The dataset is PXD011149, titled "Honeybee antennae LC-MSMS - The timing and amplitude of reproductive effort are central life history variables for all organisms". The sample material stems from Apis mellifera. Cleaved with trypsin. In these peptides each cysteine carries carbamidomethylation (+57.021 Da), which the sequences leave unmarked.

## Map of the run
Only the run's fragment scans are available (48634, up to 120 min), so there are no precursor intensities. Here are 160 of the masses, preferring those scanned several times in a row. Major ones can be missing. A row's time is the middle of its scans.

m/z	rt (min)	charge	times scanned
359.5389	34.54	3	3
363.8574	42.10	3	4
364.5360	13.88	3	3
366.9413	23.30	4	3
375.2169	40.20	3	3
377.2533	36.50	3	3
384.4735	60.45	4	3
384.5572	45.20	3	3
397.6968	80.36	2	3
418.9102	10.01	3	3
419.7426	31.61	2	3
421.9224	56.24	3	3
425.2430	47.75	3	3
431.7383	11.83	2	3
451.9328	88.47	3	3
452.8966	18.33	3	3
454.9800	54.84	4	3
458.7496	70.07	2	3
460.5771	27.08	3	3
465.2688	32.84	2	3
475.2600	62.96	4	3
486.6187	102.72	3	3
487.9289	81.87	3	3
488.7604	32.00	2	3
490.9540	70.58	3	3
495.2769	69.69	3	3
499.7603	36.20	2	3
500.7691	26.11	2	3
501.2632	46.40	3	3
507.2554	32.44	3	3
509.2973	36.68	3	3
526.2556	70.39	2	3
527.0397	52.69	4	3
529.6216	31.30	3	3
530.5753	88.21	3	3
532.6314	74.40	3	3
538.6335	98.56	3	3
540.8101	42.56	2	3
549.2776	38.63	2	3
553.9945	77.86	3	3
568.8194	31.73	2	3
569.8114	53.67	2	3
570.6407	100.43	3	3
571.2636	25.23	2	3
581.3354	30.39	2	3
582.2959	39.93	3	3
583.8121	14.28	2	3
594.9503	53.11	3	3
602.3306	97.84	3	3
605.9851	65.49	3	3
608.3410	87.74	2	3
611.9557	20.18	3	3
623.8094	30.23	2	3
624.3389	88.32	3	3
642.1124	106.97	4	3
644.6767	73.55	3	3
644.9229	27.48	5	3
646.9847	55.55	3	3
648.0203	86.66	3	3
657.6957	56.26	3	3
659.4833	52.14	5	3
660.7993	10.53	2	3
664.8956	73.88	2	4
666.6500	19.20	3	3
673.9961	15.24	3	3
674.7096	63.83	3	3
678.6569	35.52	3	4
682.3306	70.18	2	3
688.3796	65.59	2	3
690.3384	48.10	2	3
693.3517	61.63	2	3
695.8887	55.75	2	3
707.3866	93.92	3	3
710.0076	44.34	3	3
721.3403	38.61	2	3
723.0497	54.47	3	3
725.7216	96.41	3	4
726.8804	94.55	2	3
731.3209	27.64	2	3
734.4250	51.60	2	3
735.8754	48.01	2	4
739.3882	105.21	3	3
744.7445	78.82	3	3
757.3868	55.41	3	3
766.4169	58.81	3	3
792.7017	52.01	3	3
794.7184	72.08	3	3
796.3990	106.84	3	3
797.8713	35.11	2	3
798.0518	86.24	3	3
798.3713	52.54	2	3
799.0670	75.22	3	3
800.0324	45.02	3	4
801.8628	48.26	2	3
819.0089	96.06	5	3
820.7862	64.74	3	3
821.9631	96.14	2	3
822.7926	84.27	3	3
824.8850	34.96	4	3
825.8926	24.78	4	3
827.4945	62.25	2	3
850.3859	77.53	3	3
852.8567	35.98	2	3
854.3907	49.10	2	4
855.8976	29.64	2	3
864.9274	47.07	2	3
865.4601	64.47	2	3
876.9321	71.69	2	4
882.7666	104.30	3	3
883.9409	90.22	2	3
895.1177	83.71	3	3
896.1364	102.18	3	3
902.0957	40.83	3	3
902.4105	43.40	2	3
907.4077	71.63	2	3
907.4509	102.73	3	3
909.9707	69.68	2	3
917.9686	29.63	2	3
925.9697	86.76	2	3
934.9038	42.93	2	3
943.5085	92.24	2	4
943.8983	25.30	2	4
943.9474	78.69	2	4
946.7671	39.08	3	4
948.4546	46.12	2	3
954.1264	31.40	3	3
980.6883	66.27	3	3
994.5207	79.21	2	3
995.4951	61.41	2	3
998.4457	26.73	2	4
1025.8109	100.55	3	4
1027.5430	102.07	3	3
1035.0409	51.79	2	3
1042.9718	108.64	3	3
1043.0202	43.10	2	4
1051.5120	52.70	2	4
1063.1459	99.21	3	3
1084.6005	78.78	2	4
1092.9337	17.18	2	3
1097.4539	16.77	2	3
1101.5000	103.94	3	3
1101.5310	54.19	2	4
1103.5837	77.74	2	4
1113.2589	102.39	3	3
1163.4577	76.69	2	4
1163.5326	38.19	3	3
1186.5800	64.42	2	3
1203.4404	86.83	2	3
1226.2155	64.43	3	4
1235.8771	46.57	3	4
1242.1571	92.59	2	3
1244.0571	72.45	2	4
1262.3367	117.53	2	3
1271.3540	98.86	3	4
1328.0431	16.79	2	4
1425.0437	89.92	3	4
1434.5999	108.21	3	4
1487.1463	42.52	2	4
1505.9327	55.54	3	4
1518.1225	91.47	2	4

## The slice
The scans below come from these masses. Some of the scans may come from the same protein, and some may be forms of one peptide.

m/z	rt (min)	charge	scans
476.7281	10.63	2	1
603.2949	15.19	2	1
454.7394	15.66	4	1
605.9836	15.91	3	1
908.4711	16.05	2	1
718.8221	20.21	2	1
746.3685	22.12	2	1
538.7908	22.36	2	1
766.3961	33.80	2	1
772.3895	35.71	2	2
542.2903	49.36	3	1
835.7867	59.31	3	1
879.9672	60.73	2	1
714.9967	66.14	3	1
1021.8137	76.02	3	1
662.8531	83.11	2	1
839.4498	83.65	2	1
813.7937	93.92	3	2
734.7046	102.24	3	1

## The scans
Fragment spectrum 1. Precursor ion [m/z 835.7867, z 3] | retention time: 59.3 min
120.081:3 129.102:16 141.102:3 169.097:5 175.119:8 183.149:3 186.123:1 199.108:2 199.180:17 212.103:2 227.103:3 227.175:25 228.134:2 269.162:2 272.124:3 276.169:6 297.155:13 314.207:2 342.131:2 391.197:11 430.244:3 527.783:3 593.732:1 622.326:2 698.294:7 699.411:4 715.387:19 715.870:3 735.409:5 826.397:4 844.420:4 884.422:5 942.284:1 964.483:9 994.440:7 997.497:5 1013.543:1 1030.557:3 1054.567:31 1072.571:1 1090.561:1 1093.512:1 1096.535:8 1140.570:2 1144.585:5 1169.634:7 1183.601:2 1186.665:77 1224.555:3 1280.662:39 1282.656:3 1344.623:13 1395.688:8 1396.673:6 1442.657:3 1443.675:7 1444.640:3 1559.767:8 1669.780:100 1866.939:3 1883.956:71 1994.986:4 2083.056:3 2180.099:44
Ranking:
#1 ILVPAQPNIEEDPAYRPLSINR 90%
From: Probable LIM domain-containing serine/threonine-protein kinase DDB_G0286997 isoform X1 (LOC100577562, A0A7M7GQ50)
Marked peaks:
120.081 3 n/a
129.102 16 n/a
141.102 3 internal PA-CO
169.097 5 internal PA
175.119 8 y1
183.149 3 n/a
186.123 1 n/a
199.108 2 n/a
199.180 17 a2
212.103 2 internal PN
227.103 3 n/a
227.175 25 b2
228.134 2 internal NI
269.162 2 n/a
272.124 3 n/a
276.169 6 n/a
297.155 13 internal PAQ
314.207 2 internal LSI
342.131 2 internal EDP
391.197 11 n/a
430.244 3 n/a
527.783 3 n/a
593.732 1 n/a
622.326 2 n/a
698.294 7 internal PNIEED
699.411 4 y6
715.387 19 n/a
715.870 3 y12 2+
735.409 5 n/a
826.397 4 n/a
844.420 4 n/a
884.422 5 n/a
942.284 1 n/a
964.483 9 n/a
994.440 7 n/a
997.497 5 y17-H2O 2+
1013.543 1 n/a
1030.557 3 n/a
1054.567 31 n/a
1072.571 1 n/a
1090.561 1 y19 2+
1093.512 1 n/a
1096.535 8 n/a
1140.570 2 n/a
1144.585 5 n/a
1169.634 7 y10-NH3
1183.601 2 n/a
1186.665 77 y10
1224.555 3 n/a
1280.662 39 n/a
1282.656 3 n/a
1344.623 13 n/a
1395.688 8 n/a
1396.673 6 n/a
1442.657 3 n/a
1443.675 7 n/a
1444.640 3 n/a
1559.767 8 y13
1669.780 100 n/a
1866.939 3 y16-NH3
1883.956 71 y16
1994.986 4 y17-NH3
2083.056 3 y18
2180.099 44 y19
Probably co-isolated: FKDPEPLEPWSGIR (2+), giving b2 276.169, b3 391.197, y6 715.387, y9 1054.567, y10 1183.601, y11 1280.662, y12 1395.688

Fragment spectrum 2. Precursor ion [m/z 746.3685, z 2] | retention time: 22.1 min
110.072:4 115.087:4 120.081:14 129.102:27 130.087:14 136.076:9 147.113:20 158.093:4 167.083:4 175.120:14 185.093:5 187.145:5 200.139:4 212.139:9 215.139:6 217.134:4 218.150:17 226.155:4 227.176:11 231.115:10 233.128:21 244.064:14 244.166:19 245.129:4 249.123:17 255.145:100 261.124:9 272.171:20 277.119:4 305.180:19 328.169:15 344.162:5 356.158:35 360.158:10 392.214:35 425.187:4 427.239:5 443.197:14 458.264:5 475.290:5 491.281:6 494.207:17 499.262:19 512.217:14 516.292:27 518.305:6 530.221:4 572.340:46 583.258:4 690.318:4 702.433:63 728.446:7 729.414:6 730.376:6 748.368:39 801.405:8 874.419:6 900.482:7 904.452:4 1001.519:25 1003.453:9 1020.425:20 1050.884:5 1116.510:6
Ranking:
#1 ETPYTVNDPSQIK 99%
From: Uncharacterized protein DDB_G0283697 isoform X1 (551555, A0A7M7R803)
Marked peaks:
110.072 4 n/a
115.087 4 n/a
120.081 14 n/a
129.102 27 y1-H2O
130.087 14 y1-NH3
136.076 9 imm Y
147.113 20 y1
158.093 4 n/a
167.083 4 n/a
175.120 14 n/a
185.093 5 n/a
187.145 5 n/a
200.139 4 n/a
212.139 9 n/a
215.139 6 n/a
217.134 4 n/a
218.150 17 n/a
226.155 4 n/a
227.176 11 n/a
231.115 10 n/a
233.128 21 n/a
244.064 14 n/a
244.166 19 n/a
245.129 4 n/a
249.123 17 n/a
255.145 100 n/a
261.124 9 n/a
272.171 20 n/a
277.119 4 n/a
305.180 19 n/a
328.169 15 n/a
344.162 5 n/a
356.158 35 n/a
360.158 10 n/a
392.214 35 n/a
425.187 4 n/a
427.239 5 n/a
443.197 14 n/a
458.264 5 y4-NH3
475.290 5 y4
491.281 6 n/a
494.207 17 n/a
499.262 19 n/a
512.217 14 n/a
516.292 27 n/a
518.305 6 n/a
530.221 4 n/a
572.340 46 y5
583.258 4 n/a
690.318 4 n/a
702.433 63 n/a
728.446 7 n/a
729.414 6 n/a
730.376 6 n/a
748.368 39 n/a
801.405 8 y7
874.419 6 n/a
900.482 7 y8
904.452 4 n/a
1001.519 25 y9
1003.453 9 n/a
1020.425 20 n/a
1050.884 5 n/a
1116.510 6 n/a

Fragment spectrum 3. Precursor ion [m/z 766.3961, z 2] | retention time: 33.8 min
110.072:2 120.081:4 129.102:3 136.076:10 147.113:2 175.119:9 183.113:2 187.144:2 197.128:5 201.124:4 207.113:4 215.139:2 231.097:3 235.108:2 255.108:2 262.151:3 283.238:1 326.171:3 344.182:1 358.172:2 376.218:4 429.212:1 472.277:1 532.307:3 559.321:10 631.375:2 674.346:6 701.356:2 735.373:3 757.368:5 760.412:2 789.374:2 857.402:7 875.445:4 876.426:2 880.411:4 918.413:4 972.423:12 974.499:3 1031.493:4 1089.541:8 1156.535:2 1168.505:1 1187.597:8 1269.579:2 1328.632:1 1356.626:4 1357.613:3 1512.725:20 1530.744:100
Ranking:
#1 LTEVDVDEVGVTGAK 99%
From: EF-hand domain-containing protein D2 homolog (552261, A0A7M7RAP1)
Marked peaks:
110.072 2 n/a
120.081 4 n/a
129.102 3 y1-H2O
136.076 10 n/a
147.113 2 y1
175.119 9 n/a
183.113 2 n/a
187.144 2 a2
197.128 5 b2-H2O
201.124 4 y2-NH3
207.113 4 n/a
215.139 2 b2
231.097 3 n/a
235.108 2 n/a
255.108 2 n/a
262.151 3 n/a
283.238 1 n/a
326.171 3 b3-H2O
344.182 1 b3
358.172 2 n/a
376.218 4 y4
429.212 1 n/a
472.277 1 n/a
532.307 3 y6
559.321 10 n/a
631.375 2 y7
674.346 6 n/a
701.356 2 n/a
735.373 3 n/a
757.368 5 n/a
760.412 2 y8
789.374 2 n/a
857.402 7 n/a
875.445 4 y9
876.426 2 n/a
880.411 4 n/a
918.413 4 n/a
972.423 12 n/a
974.499 3 n/a
1031.493 4 n/a
1089.541 8 y11
1156.535 2 n/a
1168.505 1 n/a
1187.597 8 n/a
1269.579 2 n/a
1328.632 1 n/a
1356.626 4 n/a
1357.613 3 n/a
1512.725 20 n/a
1530.744 100 n/a

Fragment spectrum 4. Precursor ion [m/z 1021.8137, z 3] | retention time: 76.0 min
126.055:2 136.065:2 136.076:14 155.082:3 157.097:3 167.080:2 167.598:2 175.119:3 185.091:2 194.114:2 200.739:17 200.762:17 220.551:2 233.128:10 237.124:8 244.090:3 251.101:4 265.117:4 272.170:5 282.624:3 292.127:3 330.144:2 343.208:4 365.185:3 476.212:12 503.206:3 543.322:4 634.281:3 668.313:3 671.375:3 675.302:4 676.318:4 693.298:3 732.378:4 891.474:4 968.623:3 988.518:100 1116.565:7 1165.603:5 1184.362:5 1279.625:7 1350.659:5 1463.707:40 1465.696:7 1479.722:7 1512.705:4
Ranking:
#1 TYLEDALYDQQPYPSYQPGYQTVAPR 90%
From: Probable LIM domain-containing serine/threonine-protein kinase DDB_G0286997 isoform X1 (LOC100577562, A0A7M7GQ50)
Marked peaks:
126.055 2 n/a
136.065 2 n/a
136.076 14 imm Y
155.082 3 internal PG
157.097 3 internal PS-CO
167.080 2 internal PS-H2O
167.598 2 n/a
175.119 3 y1
185.091 2 internal PS
194.114 2 n/a
200.739 17 n/a
200.762 17 n/a
220.551 2 n/a
233.128 10 n/a
237.124 8 a2
244.090 3 internal DQ
251.101 4 internal SY
265.117 4 b2
272.170 5 y2
282.624 3 n/a
292.127 3 internal YQ
330.144 2 n/a
343.208 4 y3
365.185 3 n/a
476.212 12 internal PSYQ
503.206 3 n/a
543.322 4 y5
634.281 3 n/a
668.313 3 n/a
671.375 3 y6
675.302 4 b6-H2O
676.318 4 n/a
693.298 3 b6
732.378 4 y13 2+
891.474 4 y8
968.623 3 n/a
988.518 100 y9
1116.565 7 y10
1165.603 5 n/a
1184.362 5 n/a
1279.625 7 y11
1350.659 5 n/a
1463.707 40 y13
1465.696 7 n/a
1479.722 7 n/a
1512.705 4 n/a

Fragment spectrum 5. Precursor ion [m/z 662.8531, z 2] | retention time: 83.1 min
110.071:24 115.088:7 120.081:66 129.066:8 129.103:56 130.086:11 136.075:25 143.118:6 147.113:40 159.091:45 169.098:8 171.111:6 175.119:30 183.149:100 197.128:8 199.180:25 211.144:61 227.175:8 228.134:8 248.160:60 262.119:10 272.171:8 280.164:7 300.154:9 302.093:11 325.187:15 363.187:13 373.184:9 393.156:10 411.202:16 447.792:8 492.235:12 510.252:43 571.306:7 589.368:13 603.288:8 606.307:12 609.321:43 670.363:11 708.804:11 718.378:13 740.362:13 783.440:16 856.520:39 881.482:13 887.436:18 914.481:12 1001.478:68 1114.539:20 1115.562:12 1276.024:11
Ranking:
#1 LPLNFMVFDTK 99%
From: ABC transporter A family member 1 (LOC414029, A0A7M7R6V4)
Marked peaks:
110.071 24 n/a
115.088 7 n/a
120.081 66 imm F
129.066 8 n/a
129.103 56 y1-H2O
130.086 11 y1-NH3
136.075 25 n/a
143.118 6 n/a
147.113 40 y1
159.091 45 n/a
169.098 8 n/a
171.111 6 n/a
175.119 30 n/a
183.149 100 a2
197.128 8 n/a
199.180 25 n/a
211.144 61 b2
227.175 8 n/a
228.134 8 internal LN
248.160 60 y2
262.119 10 internal NF
272.171 8 n/a
280.164 7 n/a
300.154 9 n/a
302.093 11 n/a
325.187 15 internal PLN
363.187 13 y3
373.184 9 n/a
393.156 10 internal NFM
411.202 16 n/a
447.792 8 n/a
492.235 12 y8-H2O 2+
510.252 43 y4
571.306 7 n/a
589.368 13 n/a
603.288 8 n/a
606.307 12 y10 2+
609.321 43 y5
670.363 11 n/a
708.804 11 n/a
718.378 13 n/a
740.362 13 y6
783.440 16 n/a
856.520 39 n/a
881.482 13 n/a
887.436 18 y7
914.481 12 n/a
1001.478 68 y8
1114.539 20 y9
1115.562 12 n/a
1276.024 11 n/a

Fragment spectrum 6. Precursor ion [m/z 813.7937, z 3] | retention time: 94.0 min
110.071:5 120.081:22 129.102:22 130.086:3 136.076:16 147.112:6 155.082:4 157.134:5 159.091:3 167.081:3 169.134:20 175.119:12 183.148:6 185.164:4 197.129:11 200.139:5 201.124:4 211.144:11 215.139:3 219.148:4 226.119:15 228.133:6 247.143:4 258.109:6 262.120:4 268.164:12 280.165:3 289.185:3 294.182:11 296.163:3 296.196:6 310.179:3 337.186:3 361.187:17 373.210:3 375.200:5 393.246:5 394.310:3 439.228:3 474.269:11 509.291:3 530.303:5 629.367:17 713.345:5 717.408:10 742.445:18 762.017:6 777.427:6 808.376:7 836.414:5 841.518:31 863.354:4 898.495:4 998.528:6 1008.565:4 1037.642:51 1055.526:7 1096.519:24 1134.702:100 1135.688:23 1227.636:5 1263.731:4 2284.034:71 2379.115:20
Ranking:
#1 VFNLITSSSVQEPPVVLVQNLR 99%
From: ABC transporter A family member 1 (LOC414029, A0A7M7R6V4)
Marked peaks:
110.071 5 n/a
120.081 22 imm F
129.102 22 n/a
130.086 3 n/a
136.076 16 n/a
147.112 6 n/a
155.082 4 n/a
157.134 5 n/a
159.091 3 n/a
167.081 3 n/a
169.134 20 internal PV-CO
175.119 12 y1
183.148 6 n/a
185.164 4 n/a
197.129 11 internal PV
200.139 5 internal NL-CO
201.124 4 n/a
211.144 11 n/a
215.139 3 internal IT
219.148 4 a2
226.119 15 n/a
228.133 6 internal NL
247.143 4 b2
258.109 6 internal QE
262.120 4 internal FN
268.164 12 n/a
280.165 3 n/a
289.185 3 n/a
294.182 11 internal PPV
296.163 3 n/a
296.196 6 internal PVV
310.179 3 n/a
337.186 3 n/a
361.187 17 b3
373.210 3 n/a
375.200 5 internal FNL
393.246 5 internal PPVV
394.310 3 n/a
439.228 3 n/a
474.269 11 b4
509.291 3 n/a
530.303 5 y4
629.367 17 y5
713.345 5 n/a
717.408 10 n/a
742.445 18 y6
762.017 6 n/a
777.427 6 n/a
808.376 7 n/a
836.414 5 n/a
841.518 31 y7
863.354 4 n/a
898.495 4 n/a
998.528 6 n/a
1008.565 4 n/a
1037.642 51 y9
1055.526 7 n/a
1096.519 24 n/a
1134.702 100 y10
1135.688 23 n/a
1227.636 5 n/a
1263.731 4 y11
2284.034 71 n/a
2379.115 20 n/a

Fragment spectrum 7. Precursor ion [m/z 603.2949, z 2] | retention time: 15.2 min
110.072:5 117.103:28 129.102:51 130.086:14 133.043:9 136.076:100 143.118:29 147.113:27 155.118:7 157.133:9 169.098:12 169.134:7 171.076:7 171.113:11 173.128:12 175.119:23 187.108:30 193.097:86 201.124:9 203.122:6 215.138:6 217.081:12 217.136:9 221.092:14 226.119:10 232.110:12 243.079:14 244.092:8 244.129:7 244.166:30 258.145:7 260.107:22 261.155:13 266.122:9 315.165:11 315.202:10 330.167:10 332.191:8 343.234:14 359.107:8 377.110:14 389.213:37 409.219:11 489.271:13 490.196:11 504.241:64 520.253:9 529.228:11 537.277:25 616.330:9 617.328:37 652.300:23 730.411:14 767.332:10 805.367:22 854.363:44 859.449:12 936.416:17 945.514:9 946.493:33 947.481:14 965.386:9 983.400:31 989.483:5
Ranking:
#1 VCSELIN(+0.98)GANK 99%
From: Small ribosomal subunit protein uS10 (726013, A0A7M7FY84)
Marked peaks:
110.072 5 n/a
117.103 28 n/a
129.102 51 y1-H2O
130.086 14 y1-NH3
133.043 9 imm C(cam)
136.076 100 n/a
143.118 29 n/a
147.113 27 y1
155.118 7 n/a
157.133 9 n/a
169.098 12 n/a
169.134 7 n/a
171.076 7 n/a
171.113 11 n/a
173.128 12 n/a
175.119 23 n/a
187.108 30 n/a
193.097 86 n/a
201.124 9 n/a
203.122 6 n/a
215.138 6 n/a
217.081 12 n/a
217.136 9 n/a
221.092 14 n/a
226.119 10 n/a
232.110 12 a2
243.079 14 n/a
244.092 8 internal N(+0.98)GA
244.129 7 y2-NH3
244.166 30 n/a
258.145 7 n/a
260.107 22 b2
261.155 13 y2
266.122 9 n/a
315.165 11 y3-NH3
315.202 10 n/a
330.167 10 internal SEL
332.191 8 y3
343.234 14 n/a
359.107 8 n/a
377.110 14 internal CSE
389.213 37 y4
409.219 11 n/a
489.271 13 n/a
490.196 11 internal CSEL
504.241 64 y5
520.253 9 n/a
529.228 11 n/a
537.277 25 n/a
616.330 9 n/a
617.328 37 y6
652.300 23 n/a
730.411 14 y7
767.332 10 n/a
805.367 22 n/a
854.363 44 n/a
859.449 12 y8
936.416 17 n/a
945.514 9 n/a
946.493 33 y9
947.481 14 n/a
965.386 9 n/a
983.400 31 n/a
989.483 5 n/a

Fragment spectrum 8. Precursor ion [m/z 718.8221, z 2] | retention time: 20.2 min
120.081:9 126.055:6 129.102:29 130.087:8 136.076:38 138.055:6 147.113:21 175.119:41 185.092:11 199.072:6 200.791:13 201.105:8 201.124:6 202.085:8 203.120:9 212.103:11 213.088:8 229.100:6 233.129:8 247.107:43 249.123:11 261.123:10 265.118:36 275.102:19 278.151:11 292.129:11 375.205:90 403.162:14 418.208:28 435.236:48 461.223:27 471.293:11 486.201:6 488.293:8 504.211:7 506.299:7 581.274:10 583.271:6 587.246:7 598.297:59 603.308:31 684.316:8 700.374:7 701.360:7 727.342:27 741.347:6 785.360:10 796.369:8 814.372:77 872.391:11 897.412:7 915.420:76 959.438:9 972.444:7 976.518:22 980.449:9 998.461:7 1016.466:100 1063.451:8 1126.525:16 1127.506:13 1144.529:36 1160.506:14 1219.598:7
Ranking:
#1 EYQTTSEYPYR 99%
From: Probable LIM domain-containing serine/threonine-protein kinase DDB_G0286997 isoform X1 (LOC100577562, A0A7M7GQ50)
Marked peaks:
120.081 9 n/a
126.055 6 n/a
129.102 29 n/a
130.087 8 n/a
136.076 38 imm Y
138.055 6 n/a
147.113 21 n/a
175.119 41 y1
185.092 11 n/a
199.072 6 n/a
200.791 13 n/a
201.105 8 n/a
201.124 6 n/a
202.085 8 n/a
203.120 9 n/a
212.103 11 n/a
213.088 8 n/a
229.100 6 n/a
233.129 8 internal YP-CO
247.107 43 n/a
249.123 11 n/a
261.123 10 internal YP
265.118 36 a2
275.102 19 b2-H2O
278.151 11 n/a
292.129 11 internal YQ
375.205 90 n/a
403.162 14 b3-H2O
418.208 28 y3-NH3
435.236 48 y3
461.223 27 n/a
471.293 11 n/a
486.201 6 n/a
488.293 8 n/a
504.211 7 b4-H2O
506.299 7 n/a
581.274 10 y4-NH3
583.271 6 n/a
587.246 7 n/a
598.297 59 y4
603.308 31 n/a
684.316 8 n/a
700.374 7 n/a
701.360 7 n/a
727.342 27 y5
741.347 6 n/a
785.360 10 n/a
796.369 8 y6-H2O
814.372 77 y6
872.391 11 n/a
897.412 7 y7-H2O
915.420 76 y7
959.438 9 n/a
972.444 7 n/a
976.518 22 n/a
980.449 9 n/a
998.461 7 y8-H2O
1016.466 100 y8
1063.451 8 n/a
1126.525 16 y9-H2O
1127.506 13 y9-NH3
1144.529 36 y9
1160.506 14 n/a
1219.598 7 n/a

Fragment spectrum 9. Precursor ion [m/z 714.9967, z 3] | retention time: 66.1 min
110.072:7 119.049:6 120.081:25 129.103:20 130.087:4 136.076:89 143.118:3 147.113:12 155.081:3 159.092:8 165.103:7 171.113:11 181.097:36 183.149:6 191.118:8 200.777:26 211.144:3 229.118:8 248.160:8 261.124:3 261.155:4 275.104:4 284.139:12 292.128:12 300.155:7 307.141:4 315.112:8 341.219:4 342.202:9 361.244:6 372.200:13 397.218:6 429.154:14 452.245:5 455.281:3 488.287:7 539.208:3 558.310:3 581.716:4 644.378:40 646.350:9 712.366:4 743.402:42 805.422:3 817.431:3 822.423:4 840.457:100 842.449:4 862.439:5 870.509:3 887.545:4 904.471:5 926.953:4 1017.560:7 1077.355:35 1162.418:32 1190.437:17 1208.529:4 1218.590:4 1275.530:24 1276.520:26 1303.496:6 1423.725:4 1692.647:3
Ranking: unknown

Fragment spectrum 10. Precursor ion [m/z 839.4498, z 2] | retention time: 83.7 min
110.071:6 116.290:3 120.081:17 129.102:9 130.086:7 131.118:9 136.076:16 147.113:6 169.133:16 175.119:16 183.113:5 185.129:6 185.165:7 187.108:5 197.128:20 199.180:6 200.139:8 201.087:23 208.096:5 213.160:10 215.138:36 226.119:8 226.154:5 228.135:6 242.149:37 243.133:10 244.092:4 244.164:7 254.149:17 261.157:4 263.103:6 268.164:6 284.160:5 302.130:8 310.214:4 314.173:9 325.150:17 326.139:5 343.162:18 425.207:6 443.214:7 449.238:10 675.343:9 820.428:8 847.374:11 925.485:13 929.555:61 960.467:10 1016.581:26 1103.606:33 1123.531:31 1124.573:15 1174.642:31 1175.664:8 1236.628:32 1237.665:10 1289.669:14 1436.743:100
Ranking:
#1 LQFDASSPNGILLFR 99%
From: Exportin-7 isoform X1 (413636, A0A7M7LRB6)
Marked peaks:
110.071 6 n/a
116.290 3 n/a
120.081 17 imm F
129.102 9 n/a
130.086 7 n/a
131.118 9 n/a
136.076 16 n/a
147.113 6 n/a
169.133 16 n/a
175.119 16 y1
183.113 5 n/a
185.129 6 n/a
185.165 7 n/a
187.108 5 n/a
197.128 20 n/a
199.180 6 n/a
200.139 8 n/a
201.087 23 n/a
208.096 5 n/a
213.160 10 n/a
215.138 36 n/a
226.119 8 n/a
226.154 5 n/a
228.135 6 n/a
242.149 37 b2
243.133 10 n/a
244.092 4 n/a
244.164 7 n/a
254.149 17 n/a
261.157 4 n/a
263.103 6 n/a
268.164 6 n/a
284.160 5 n/a
302.130 8 n/a
310.214 4 n/a
314.173 9 n/a
325.150 17 n/a
326.139 5 n/a
343.162 18 n/a
425.207 6 n/a
443.214 7 n/a
449.238 10 n/a
675.343 9 n/a
820.428 8 n/a
847.374 11 n/a
925.485 13 n/a
929.555 61 y8
960.467 10 n/a
1016.581 26 y9
1103.606 33 y10
1123.531 31 n/a
1124.573 15 n/a
1174.642 31 y11
1175.664 8 n/a
1236.628 32 n/a
1237.665 10 n/a
1289.669 14 y12
1436.743 100 y13

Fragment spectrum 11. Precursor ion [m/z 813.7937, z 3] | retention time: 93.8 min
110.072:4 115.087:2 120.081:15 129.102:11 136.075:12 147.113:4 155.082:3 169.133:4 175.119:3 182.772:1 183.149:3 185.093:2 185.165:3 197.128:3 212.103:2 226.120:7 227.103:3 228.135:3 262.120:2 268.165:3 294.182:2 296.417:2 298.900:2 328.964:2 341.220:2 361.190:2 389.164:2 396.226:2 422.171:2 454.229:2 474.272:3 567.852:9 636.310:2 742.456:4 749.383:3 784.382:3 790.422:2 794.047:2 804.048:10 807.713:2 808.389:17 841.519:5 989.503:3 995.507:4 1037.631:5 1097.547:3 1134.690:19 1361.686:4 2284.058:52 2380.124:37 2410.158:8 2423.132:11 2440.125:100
Same precursor as scan 6 and at about the same time. The peaks in common include scan 6's b3, b4, y1, y6, y7, y9 and y10.
Ranking:
#1 VFNLITSSSVQEPPVVLVQNLR 90%
From: ABC transporter A family member 1 (LOC414029, A0A7M7R6V4)
Marked peaks:
110.072 4 n/a
115.087 2 n/a
120.081 15 imm F
129.102 11 n/a
136.075 12 n/a
147.113 4 n/a
155.082 3 n/a
169.133 4 n/a
175.119 3 y1
182.772 1 n/a
183.149 3 n/a
185.093 2 n/a
185.165 3 n/a
197.128 3 n/a
212.103 2 n/a
226.120 7 n/a
227.103 3 n/a
228.135 3 n/a
262.120 2 n/a
268.165 3 n/a
294.182 2 n/a
296.417 2 n/a
298.900 2 n/a
328.964 2 n/a
341.220 2 n/a
361.190 2 b3
389.164 2 n/a
396.226 2 n/a
422.171 2 n/a
454.229 2 n/a
474.272 3 b4
567.852 9 y10 2+
636.310 2 n/a
742.456 4 y6
749.383 3 n/a
784.382 3 n/a
790.422 2 n/a
794.047 2 n/a
804.048 10 n/a
807.713 2 n/a
808.389 17 n/a
841.519 5 y7
989.503 3 n/a
995.507 4 n/a
1037.631 5 y9
1097.547 3 n/a
1134.690 19 y10
1361.686 4 n/a
2284.058 52 n/a
2380.124 37 n/a
2410.158 8 n/a
2423.132 11 n/a
2440.125 100 n/a

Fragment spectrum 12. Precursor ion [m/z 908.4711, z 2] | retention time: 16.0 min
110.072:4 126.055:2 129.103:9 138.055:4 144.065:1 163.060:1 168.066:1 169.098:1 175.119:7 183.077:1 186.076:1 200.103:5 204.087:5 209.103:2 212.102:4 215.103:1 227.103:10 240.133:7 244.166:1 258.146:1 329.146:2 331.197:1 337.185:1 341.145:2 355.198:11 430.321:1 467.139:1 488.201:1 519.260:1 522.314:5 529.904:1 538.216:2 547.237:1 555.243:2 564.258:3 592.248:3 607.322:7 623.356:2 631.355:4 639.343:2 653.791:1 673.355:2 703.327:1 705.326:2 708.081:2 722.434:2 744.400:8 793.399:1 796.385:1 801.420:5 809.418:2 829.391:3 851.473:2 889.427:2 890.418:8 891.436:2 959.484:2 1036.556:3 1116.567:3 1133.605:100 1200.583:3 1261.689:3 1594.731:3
Ranking:
#1 VDNPEKPGQEVTPIHR 99%
From: Small ribosomal subunit protein uS10 (726013, A0A7M7FY84)
Marked peaks:
110.072 4 imm H
126.055 2 n/a
129.103 9 n/a
138.055 4 n/a
144.065 1 n/a
163.060 1 n/a
168.066 1 n/a
169.098 1 n/a
175.119 7 y1
183.077 1 n/a
186.076 1 n/a
200.103 5 n/a
204.087 5 n/a
209.103 2 n/a
212.102 4 internal NP
215.103 1 b2
227.103 10 internal PE
240.133 7 internal EK-H2O
244.166 1 n/a
258.146 1 internal EK
329.146 2 b3
331.197 1 n/a
337.185 1 internal PEK-H2O
341.145 2 internal NPE
355.198 11 internal PEK
430.321 1 n/a
467.139 1 n/a
488.201 1 n/a
519.260 1 n/a
522.314 5 y4
529.904 1 n/a
538.216 2 b5-NH3
547.237 1 n/a
555.243 2 b5
564.258 3 n/a
592.248 3 n/a
607.322 7 n/a
623.356 2 y5
631.355 4 y11 2+
639.343 2 n/a
653.791 1 n/a
673.355 2 n/a
703.327 1 n/a
705.326 2 n/a
708.081 2 n/a
722.434 2 y6
744.400 8 y13 2+
793.399 1 n/a
796.385 1 n/a
801.420 5 y14 2+
809.418 2 n/a
829.391 3 n/a
851.473 2 y7
889.427 2 n/a
890.418 8 n/a
891.436 2 n/a
959.484 2 n/a
1036.556 3 y9
1116.567 3 y10-NH3
1133.605 100 y10
1200.583 3 n/a
1261.689 3 y11
1594.731 3 n/a

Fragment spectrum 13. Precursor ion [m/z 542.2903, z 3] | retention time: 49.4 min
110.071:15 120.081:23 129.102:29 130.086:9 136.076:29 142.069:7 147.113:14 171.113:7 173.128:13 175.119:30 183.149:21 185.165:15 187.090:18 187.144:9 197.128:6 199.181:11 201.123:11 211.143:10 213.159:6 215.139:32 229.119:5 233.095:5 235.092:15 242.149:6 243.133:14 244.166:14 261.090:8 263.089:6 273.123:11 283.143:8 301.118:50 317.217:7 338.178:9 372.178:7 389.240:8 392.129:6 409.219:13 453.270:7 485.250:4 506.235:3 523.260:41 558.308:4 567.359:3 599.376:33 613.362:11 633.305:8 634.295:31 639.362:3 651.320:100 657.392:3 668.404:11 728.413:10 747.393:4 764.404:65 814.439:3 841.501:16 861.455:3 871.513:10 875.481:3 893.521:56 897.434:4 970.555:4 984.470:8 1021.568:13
Ranking:
#1 MMEVLGAPQTHLGLK 99%
From: EF-hand domain-containing protein D2 homolog (552261, A0A7M7RAP1)
Marked peaks:
110.071 15 imm H
120.081 23 n/a
129.102 29 y1-H2O
130.086 9 y1-NH3
136.076 29 n/a
142.069 7 n/a
147.113 14 y1
171.113 7 n/a
173.128 13 n/a
175.119 30 n/a
183.149 21 n/a
185.165 15 n/a
187.090 18 n/a
187.144 9 n/a
197.128 6 n/a
199.181 11 n/a
201.123 11 n/a
211.143 10 n/a
213.159 6 n/a
215.139 32 n/a
229.119 5 n/a
233.095 5 n/a
235.092 15 a2
242.149 6 n/a
243.133 14 n/a
244.166 14 n/a
261.090 8 n/a
263.089 6 b2
273.123 11 n/a
283.143 8 n/a
301.118 50 n/a
317.217 7 y3
338.178 9 n/a
372.178 7 n/a
389.240 8 n/a
392.129 6 b3
409.219 13 n/a
453.270 7 n/a
485.250 4 n/a
506.235 3 n/a
523.260 41 n/a
558.308 4 n/a
567.359 3 y5
599.376 33 n/a
613.362 11 n/a
633.305 8 n/a
634.295 31 n/a
639.362 3 n/a
651.320 100 n/a
657.392 3 n/a
668.404 11 y6
728.413 10 n/a
747.393 4 n/a
764.404 65 n/a
814.439 3 n/a
841.501 16 n/a
861.455 3 n/a
871.513 10 n/a
875.481 3 n/a
893.521 56 y8
897.434 4 n/a
970.555 4 n/a
984.470 8 n/a
1021.568 13 y10

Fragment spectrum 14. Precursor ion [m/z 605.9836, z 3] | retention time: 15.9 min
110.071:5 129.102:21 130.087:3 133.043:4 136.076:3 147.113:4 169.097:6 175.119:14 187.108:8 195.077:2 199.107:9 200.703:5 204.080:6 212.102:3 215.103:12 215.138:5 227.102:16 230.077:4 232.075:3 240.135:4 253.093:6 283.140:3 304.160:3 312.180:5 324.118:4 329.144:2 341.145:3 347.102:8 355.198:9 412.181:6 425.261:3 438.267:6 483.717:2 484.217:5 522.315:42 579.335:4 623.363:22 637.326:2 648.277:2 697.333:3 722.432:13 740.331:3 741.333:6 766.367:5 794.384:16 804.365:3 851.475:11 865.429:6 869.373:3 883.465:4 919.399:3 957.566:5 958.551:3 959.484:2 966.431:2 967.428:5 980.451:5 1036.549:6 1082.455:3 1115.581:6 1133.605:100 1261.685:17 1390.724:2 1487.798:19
Same neutral mass as scan 12, at another charge and at about the same time. The peaks in common include that scan's y1, y4, y5, y6, y7, y9, y10 and y11.
Ranking:
#1 VDNPEKPGQEVTPIHR 99%
From: Small ribosomal subunit protein uS10 (726013, A0A7M7FY84)
Marked peaks:
110.071 5 imm H
129.102 21 n/a
130.087 3 n/a
133.043 4 n/a
136.076 3 n/a
147.113 4 n/a
169.097 6 n/a
175.119 14 y1
187.108 8 a2
195.077 2 n/a
199.107 9 internal TP
200.703 5 n/a
204.080 6 n/a
212.102 3 internal NP
215.103 12 b2
215.138 5 n/a
227.102 16 internal PE
230.077 4 internal DN
232.075 3 n/a
240.135 4 n/a
253.093 6 n/a
283.140 3 internal PGQ
304.160 3 n/a
312.180 5 y2
324.118 4 n/a
329.144 2 b3
341.145 3 internal NPE
347.102 8 n/a
355.198 9 internal PEK
412.181 6 internal PGQE
425.261 3 y3
438.267 6 n/a
483.717 2 n/a
484.217 5 n/a
522.315 42 y4
579.335 4 n/a
623.363 22 y5
637.326 2 internal PEKPGQ
648.277 2 n/a
697.333 3 n/a
722.432 13 y6
740.331 3 n/a
741.333 6 n/a
766.367 5 n/a
794.384 16 n/a
804.365 3 n/a
851.475 11 y7
865.429 6 n/a
869.373 3 n/a
883.465 4 n/a
919.399 3 n/a
957.566 5 n/a
958.551 3 n/a
959.484 2 n/a
966.431 2 n/a
967.428 5 n/a
980.451 5 n/a
1036.549 6 y9
1082.455 3 n/a
1115.581 6 y10-H2O
1133.605 100 y10
1261.685 17 y11
1390.724 2 y12
1487.798 19 y13
Probably co-isolated: CADAPGCGLYK (2+), giving y1 147.113, b2 232.075, b3 347.102, y6 697.333, y7 794.384, y8 865.429, y9 980.451

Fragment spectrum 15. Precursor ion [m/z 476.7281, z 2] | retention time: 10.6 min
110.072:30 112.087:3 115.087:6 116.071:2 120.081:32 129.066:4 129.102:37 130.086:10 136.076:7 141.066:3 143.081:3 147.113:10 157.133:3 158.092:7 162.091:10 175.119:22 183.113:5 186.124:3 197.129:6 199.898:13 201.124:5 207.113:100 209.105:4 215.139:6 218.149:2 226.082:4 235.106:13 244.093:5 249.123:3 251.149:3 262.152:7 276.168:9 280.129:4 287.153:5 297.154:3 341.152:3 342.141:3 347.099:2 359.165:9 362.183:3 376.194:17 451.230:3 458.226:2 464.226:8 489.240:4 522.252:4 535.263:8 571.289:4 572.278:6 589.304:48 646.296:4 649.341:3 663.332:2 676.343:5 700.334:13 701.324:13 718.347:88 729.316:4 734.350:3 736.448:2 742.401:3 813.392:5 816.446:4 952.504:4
Ranking:
#1 SFENVNSR 99%
From: Probable LIM domain-containing serine/threonine-protein kinase DDB_G0286997 isoform X1 (LOC100577562, A0A7M7GQ50)
Marked peaks:
110.072 30 n/a
112.087 3 imm R-NH3
115.087 6 n/a
116.071 2 n/a
120.081 32 imm F
129.066 4 n/a
129.102 37 n/a
130.086 10 n/a
136.076 7 n/a
141.066 3 n/a
143.081 3 n/a
147.113 10 n/a
157.133 3 n/a
158.092 7 y1-NH3
162.091 10 n/a
175.119 22 y1
183.113 5 n/a
186.124 3 n/a
197.129 6 n/a
199.898 13 n/a
201.124 5 n/a
207.113 100 a2
209.105 4 n/a
215.139 6 n/a
218.149 2 n/a
226.082 4 internal EN-H2O
235.106 13 b2
244.093 5 internal EN
249.123 3 n/a
251.149 3 n/a
262.152 7 y2
276.168 9 n/a
280.129 4 n/a
287.153 5 n/a
297.154 3 n/a
341.152 3 n/a
342.141 3 n/a
347.099 2 n/a
359.165 9 y3-NH3
362.183 3 n/a
376.194 17 y3
451.230 3 n/a
458.226 2 n/a
464.226 8 n/a
489.240 4 n/a
522.252 4 n/a
535.263 8 n/a
571.289 4 y5-H2O
572.278 6 y5-NH3
589.304 48 y5
646.296 4 n/a
649.341 3 n/a
663.332 2 n/a
676.343 5 n/a
700.334 13 y6-H2O
701.324 13 y6-NH3
718.347 88 y6
729.316 4 n/a
734.350 3 n/a
736.448 2 n/a
742.401 3 n/a
813.392 5 n/a
816.446 4 n/a
952.504 4 n/a

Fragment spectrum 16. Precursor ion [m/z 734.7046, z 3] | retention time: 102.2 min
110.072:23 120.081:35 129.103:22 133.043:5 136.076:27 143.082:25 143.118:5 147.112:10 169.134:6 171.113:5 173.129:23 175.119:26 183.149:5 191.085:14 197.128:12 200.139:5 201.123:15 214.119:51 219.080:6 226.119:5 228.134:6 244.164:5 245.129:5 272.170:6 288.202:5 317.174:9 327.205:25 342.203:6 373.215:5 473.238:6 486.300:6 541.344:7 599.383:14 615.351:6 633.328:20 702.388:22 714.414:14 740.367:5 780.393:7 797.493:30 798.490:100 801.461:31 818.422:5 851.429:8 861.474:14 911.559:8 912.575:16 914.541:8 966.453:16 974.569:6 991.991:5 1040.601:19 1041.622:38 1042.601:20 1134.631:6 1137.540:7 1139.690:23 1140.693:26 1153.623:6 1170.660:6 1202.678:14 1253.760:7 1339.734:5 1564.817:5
Ranking:
#1 SMTGVCPQHDILFDLLTPR via the M+2 peak 99%
From: ABC transporter A family member 1 (LOC414029, A0A7M7R6V4)
Marked peaks:
110.072 23 imm H
120.081 35 imm F
129.103 22 n/a
133.043 5 imm C(cam)
136.076 27 n/a
143.082 25 n/a
143.118 5 n/a
147.112 10 n/a
169.134 6 n/a
171.113 5 n/a
173.129 23 n/a
175.119 26 y1
183.149 5 n/a
191.085 14 a2
197.128 12 n/a
200.139 5 n/a
201.123 15 n/a
214.119 51 n/a
219.080 6 b2
226.119 5 n/a
228.134 6 n/a
244.164 5 n/a
245.129 5 n/a
272.170 6 y2
288.202 5 n/a
317.174 9 n/a
327.205 25 n/a
342.203 6 internal DIL
373.215 5 y3
473.238 6 n/a
486.300 6 y4
541.344 7 n/a
599.383 14 y5
615.351 6 n/a
633.328 20 n/a
702.388 22 n/a
714.414 14 y6
740.367 5 n/a
780.393 7 n/a
797.493 30 n/a
798.490 100 n/a
801.461 31 n/a
818.422 5 n/a
851.429 8 n/a
861.474 14 y7
911.559 8 n/a
912.575 16 n/a
914.541 8 n/a
966.453 16 n/a
974.569 6 y8
991.991 5 n/a
1040.601 19 n/a
1041.622 38 n/a
1042.601 20 n/a
1134.631 6 n/a
1137.540 7 n/a
1139.690 23 n/a
1140.693 26 n/a
1153.623 6 n/a
1170.660 6 n/a
1202.678 14 y10
1253.760 7 n/a
1339.734 5 y11
1564.817 5 y13

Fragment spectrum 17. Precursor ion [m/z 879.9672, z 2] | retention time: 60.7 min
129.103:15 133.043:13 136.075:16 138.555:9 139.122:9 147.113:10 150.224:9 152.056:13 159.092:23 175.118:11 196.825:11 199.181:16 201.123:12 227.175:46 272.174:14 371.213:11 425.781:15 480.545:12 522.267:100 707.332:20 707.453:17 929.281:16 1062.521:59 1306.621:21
Ranking:
#1 IIILDEPTAGVDPYSR 85%
#2 another sequence or form 15%
From: ABC transporter A family member 1 (LOC414029, A0A7M7R6V4)
Marked peaks:
129.103 15 n/a
133.043 13 n/a
136.075 16 imm Y
138.555 9 n/a
139.122 9 n/a
147.113 10 n/a
150.224 9 n/a
152.056 13 n/a
159.092 23 n/a
175.118 11 y1
196.825 11 n/a
199.181 16 a2
201.123 12 n/a
227.175 46 b2
272.174 14 n/a
371.213 11 n/a
425.781 15 n/a
480.545 12 n/a
522.267 100 y4
707.332 20 n/a
707.453 17 n/a
929.281 16 n/a
1062.521 59 y10
1306.621 21 n/a

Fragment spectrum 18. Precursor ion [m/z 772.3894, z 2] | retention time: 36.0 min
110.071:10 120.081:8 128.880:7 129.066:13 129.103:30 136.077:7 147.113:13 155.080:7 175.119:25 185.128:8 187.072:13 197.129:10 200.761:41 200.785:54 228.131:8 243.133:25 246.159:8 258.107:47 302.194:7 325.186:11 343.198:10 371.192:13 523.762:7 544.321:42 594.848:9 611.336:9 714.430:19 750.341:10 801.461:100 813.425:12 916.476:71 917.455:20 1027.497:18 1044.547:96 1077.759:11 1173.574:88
Ranking:
#1 AGELEQDSGLGQLAR 99%
From: EF-hand domain-containing protein D2 homolog (552261, A0A7M7RAP1)
Marked peaks:
110.071 10 n/a
120.081 8 n/a
128.880 7 n/a
129.066 13 b2
129.103 30 n/a
136.077 7 n/a
147.113 13 n/a
155.080 7 n/a
175.119 25 y1
185.128 8 internal LA
187.072 13 internal GE
197.129 10 n/a
200.761 41 n/a
200.785 54 n/a
228.131 8 n/a
243.133 25 internal EL
246.159 8 y2
258.107 47 b3
302.194 7 n/a
325.186 11 n/a
343.198 10 a4
371.192 13 b4
523.762 7 n/a
544.321 42 y5
594.848 9 n/a
611.336 9 n/a
714.430 19 y7
750.341 10 n/a
801.461 100 y8
813.425 12 n/a
916.476 71 y9
917.455 20 n/a
1027.497 18 n/a
1044.547 96 y10
1077.759 11 n/a
1173.574 88 y11

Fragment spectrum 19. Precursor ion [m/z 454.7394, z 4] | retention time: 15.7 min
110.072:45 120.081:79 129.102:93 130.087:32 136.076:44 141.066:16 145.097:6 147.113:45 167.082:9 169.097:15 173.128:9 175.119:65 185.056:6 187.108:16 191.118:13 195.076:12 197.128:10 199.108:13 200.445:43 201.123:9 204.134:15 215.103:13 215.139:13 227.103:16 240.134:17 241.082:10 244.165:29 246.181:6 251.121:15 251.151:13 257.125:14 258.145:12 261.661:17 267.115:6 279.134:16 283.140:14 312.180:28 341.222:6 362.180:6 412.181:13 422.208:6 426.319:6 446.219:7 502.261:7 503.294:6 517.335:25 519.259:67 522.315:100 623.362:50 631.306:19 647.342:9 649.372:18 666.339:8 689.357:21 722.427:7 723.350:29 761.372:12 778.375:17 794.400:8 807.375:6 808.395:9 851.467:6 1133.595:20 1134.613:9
Same neutral mass as scan 14, at another charge and at about the same time. Recurring here: scan 14's b2, y1, y2, y4, y5, y6, y7 and y10.
Ranking:
#1 VDNPEKPGQEVTPIHR 99%
From: Small ribosomal subunit protein uS10 (726013, A0A7M7FY84)
Marked peaks:
110.072 45 imm H
120.081 79 n/a
129.102 93 n/a
130.087 32 n/a
136.076 44 n/a
141.066 16 n/a
145.097 6 n/a
147.113 45 n/a
167.082 9 n/a
169.097 15 n/a
173.128 9 n/a
175.119 65 y1
185.056 6 n/a
187.108 16 a2
191.118 13 n/a
195.076 12 n/a
197.128 10 n/a
199.108 13 n/a
200.445 43 n/a
201.123 9 n/a
204.134 15 n/a
215.103 13 b2
215.139 13 n/a
227.103 16 n/a
240.134 17 n/a
241.082 10 n/a
244.165 29 n/a
246.181 6 n/a
251.121 15 n/a
251.151 13 n/a
257.125 14 n/a
258.145 12 n/a
261.661 17 y4 2+
267.115 6 n/a
279.134 16 n/a
283.140 14 internal PGQ
312.180 28 y2
341.222 6 n/a
362.180 6 n/a
412.181 13 internal PGQE
422.208 6 n/a
426.319 6 n/a
446.219 7 n/a
502.261 7 n/a
503.294 6 n/a
517.335 25 n/a
519.259 67 n/a
522.315 100 y4
623.362 50 y5
631.306 19 n/a
647.342 9 n/a
649.372 18 n/a
666.339 8 n/a
689.357 21 n/a
722.427 7 y6
723.350 29 n/a
761.372 12 n/a
778.375 17 n/a
794.400 8 n/a
807.375 6 n/a
808.395 9 n/a
851.467 6 y7
1133.595 20 y10
1134.613 9 n/a

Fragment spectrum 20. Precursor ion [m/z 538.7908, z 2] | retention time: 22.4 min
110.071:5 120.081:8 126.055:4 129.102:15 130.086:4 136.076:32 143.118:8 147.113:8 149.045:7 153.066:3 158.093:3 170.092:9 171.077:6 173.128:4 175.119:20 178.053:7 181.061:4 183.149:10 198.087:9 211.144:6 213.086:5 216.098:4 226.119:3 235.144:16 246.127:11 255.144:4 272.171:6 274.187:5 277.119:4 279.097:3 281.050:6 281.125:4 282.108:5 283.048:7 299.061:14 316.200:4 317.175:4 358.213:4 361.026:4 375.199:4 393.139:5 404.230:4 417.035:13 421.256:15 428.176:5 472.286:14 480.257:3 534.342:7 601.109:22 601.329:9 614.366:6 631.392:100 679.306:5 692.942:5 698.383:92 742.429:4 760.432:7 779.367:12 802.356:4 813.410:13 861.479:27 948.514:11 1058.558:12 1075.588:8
Ranking:
#1 QSTEPIFVR 99%
From: Probable LIM domain-containing serine/threonine-protein kinase DDB_G0286997 isoform X1 (LOC100577562, A0A7M7GQ50)
Marked peaks:
110.071 5 n/a
120.081 8 imm F
126.055 4 n/a
129.102 15 n/a
130.086 4 n/a
136.076 32 n/a
143.118 8 n/a
147.113 8 n/a
149.045 7 n/a
153.066 3 n/a
158.093 3 y1-NH3
170.092 9 n/a
171.077 6 n/a
173.128 4 n/a
175.119 20 y1
178.053 7 n/a
181.061 4 n/a
183.149 10 n/a
198.087 9 b2-H2O
211.144 6 n/a
213.086 5 n/a
216.098 4 b2
226.119 3 n/a
235.144 16 n/a
246.127 11 n/a
255.144 4 n/a
272.171 6 n/a
274.187 5 y2
277.119 4 n/a
279.097 3 n/a
281.050 6 n/a
281.125 4 n/a
282.108 5 n/a
283.048 7 n/a
299.061 14 n/a
316.200 4 y5 2+
317.175 4 n/a
358.213 4 internal PIF
361.026 4 n/a
375.199 4 n/a
393.139 5 n/a
404.230 4 y3-NH3
417.035 13 n/a
421.256 15 y3
428.176 5 b4-H2O
472.286 14 n/a
480.257 3 n/a
534.342 7 y4
601.109 22 n/a
601.329 9 n/a
614.366 6 y5-NH3
631.392 100 y5
679.306 5 n/a
692.942 5 n/a
698.383 92 n/a
742.429 4 y6-H2O
760.432 7 y6
779.367 12 n/a
802.356 4 n/a
813.410 13 n/a
861.479 27 y7
948.514 11 y8
1058.558 12 n/a
1075.588 8 n/a
Probably co-isolated: VYDPESLPR (2+), giving y2 272.171, y4 472.286, y5 601.329, y6 698.383, y7 813.410

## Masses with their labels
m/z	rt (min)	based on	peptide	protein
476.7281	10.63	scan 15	SFENVNSR	Probable LIM domain-containing serine/threonine-protein kinase DDB_G0286997 isoform X1 (A0A7M7GQ50)
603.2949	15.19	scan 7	VCSELIN(+0.98)GANK	Small ribosomal subunit protein uS10 (A0A7M7FY84)
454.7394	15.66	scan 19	VDNPEKPGQEVTPIHR	Small ribosomal subunit protein uS10 (A0A7M7FY84)
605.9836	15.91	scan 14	VDNPEKPGQEVTPIHR	Small ribosomal subunit protein uS10 (A0A7M7FY84)
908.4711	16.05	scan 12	VDNPEKPGQEVTPIHR	Small ribosomal subunit protein uS10 (A0A7M7FY84)
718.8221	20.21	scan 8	EYQTTSEYPYR	Probable LIM domain-containing serine/threonine-protein kinase DDB_G0286997 isoform X1 (A0A7M7GQ50)
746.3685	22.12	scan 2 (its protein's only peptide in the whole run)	ETPYTVNDPSQIK	Uncharacterized protein DDB_G0283697 isoform X1 (A0A7M7R803) (rests on one peptide)
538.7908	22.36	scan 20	QSTEPIFVR	Probable LIM domain-containing serine/threonine-protein kinase DDB_G0286997 isoform X1 (A0A7M7GQ50)
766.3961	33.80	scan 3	LTEVDVDEVGVTGAK	EF-hand domain-containing protein D2 homolog (A0A7M7RAP1)
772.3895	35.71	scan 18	AGELEQDSGLGQLAR	EF-hand domain-containing protein D2 homolog (A0A7M7RAP1)
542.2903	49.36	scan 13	MMEVLGAPQTHLGLK	EF-hand domain-containing protein D2 homolog (A0A7M7RAP1)
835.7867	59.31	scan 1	ILVPAQPNIEEDPAYRPLSINR	Probable LIM domain-containing serine/threonine-protein kinase DDB_G0286997 isoform X1 (A0A7M7GQ50)
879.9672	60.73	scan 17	IIILDEPTAGVDPYSR	ABC transporter A family member 1 (A0A7M7R6V4)
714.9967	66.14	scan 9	unassigned	-
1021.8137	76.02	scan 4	TYLEDALYDQQPYPSYQPGYQTVAPR	Probable LIM domain-containing serine/threonine-protein kinase DDB_G0286997 isoform X1 (A0A7M7GQ50)
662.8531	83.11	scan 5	LPLNFMVFDTK	ABC transporter A family member 1 (A0A7M7R6V4)
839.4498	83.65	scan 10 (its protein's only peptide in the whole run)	LQFDASSPNGILLFR	Exportin-7 isoform X1 (A0A7M7LRB6) (rests on one peptide)
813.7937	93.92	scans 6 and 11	VFNLITSSSVQEPPVVLVQNLR	ABC transporter A family member 1 (A0A7M7R6V4)
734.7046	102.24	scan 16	SMTGVCPQHDILFDLLTPR via the M+2 peak	ABC transporter A family member 1 (A0A7M7R6V4)

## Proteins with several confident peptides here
- Scans 1, 4, 8, 15 and 20: 5 peptides of Probable LIM domain-containing serine/threonine-protein kinase DDB_G0286997 isoform X1 (LOC100577562, A0A7M7GQ50). These scans cover residues 349-356, 394-402, 414-435, 514-524 and 569-594 of its 729 residues.
- Scans 3, 13 and 18: 3 peptides of EF-hand domain-containing protein D2 homolog (552261, A0A7M7RAP1). These scans cover residues 74-88 and 116-145 of its 195 residues.
- Scans 5, 6, 11, 16 and 17: 4 peptides of ABC transporter A family member 1 (LOC414029, A0A7M7R6V4). These scans cover residues 109-119, 593-611, 672-687 and 1353-1374 of its 1714 residues.
- Scans 7, 12, 14 and 19: 2 peptides of Small ribosomal subunit protein uS10 (726013, A0A7M7FY84). These scans cover residues 6-21 and 37-47 of its 121 residues.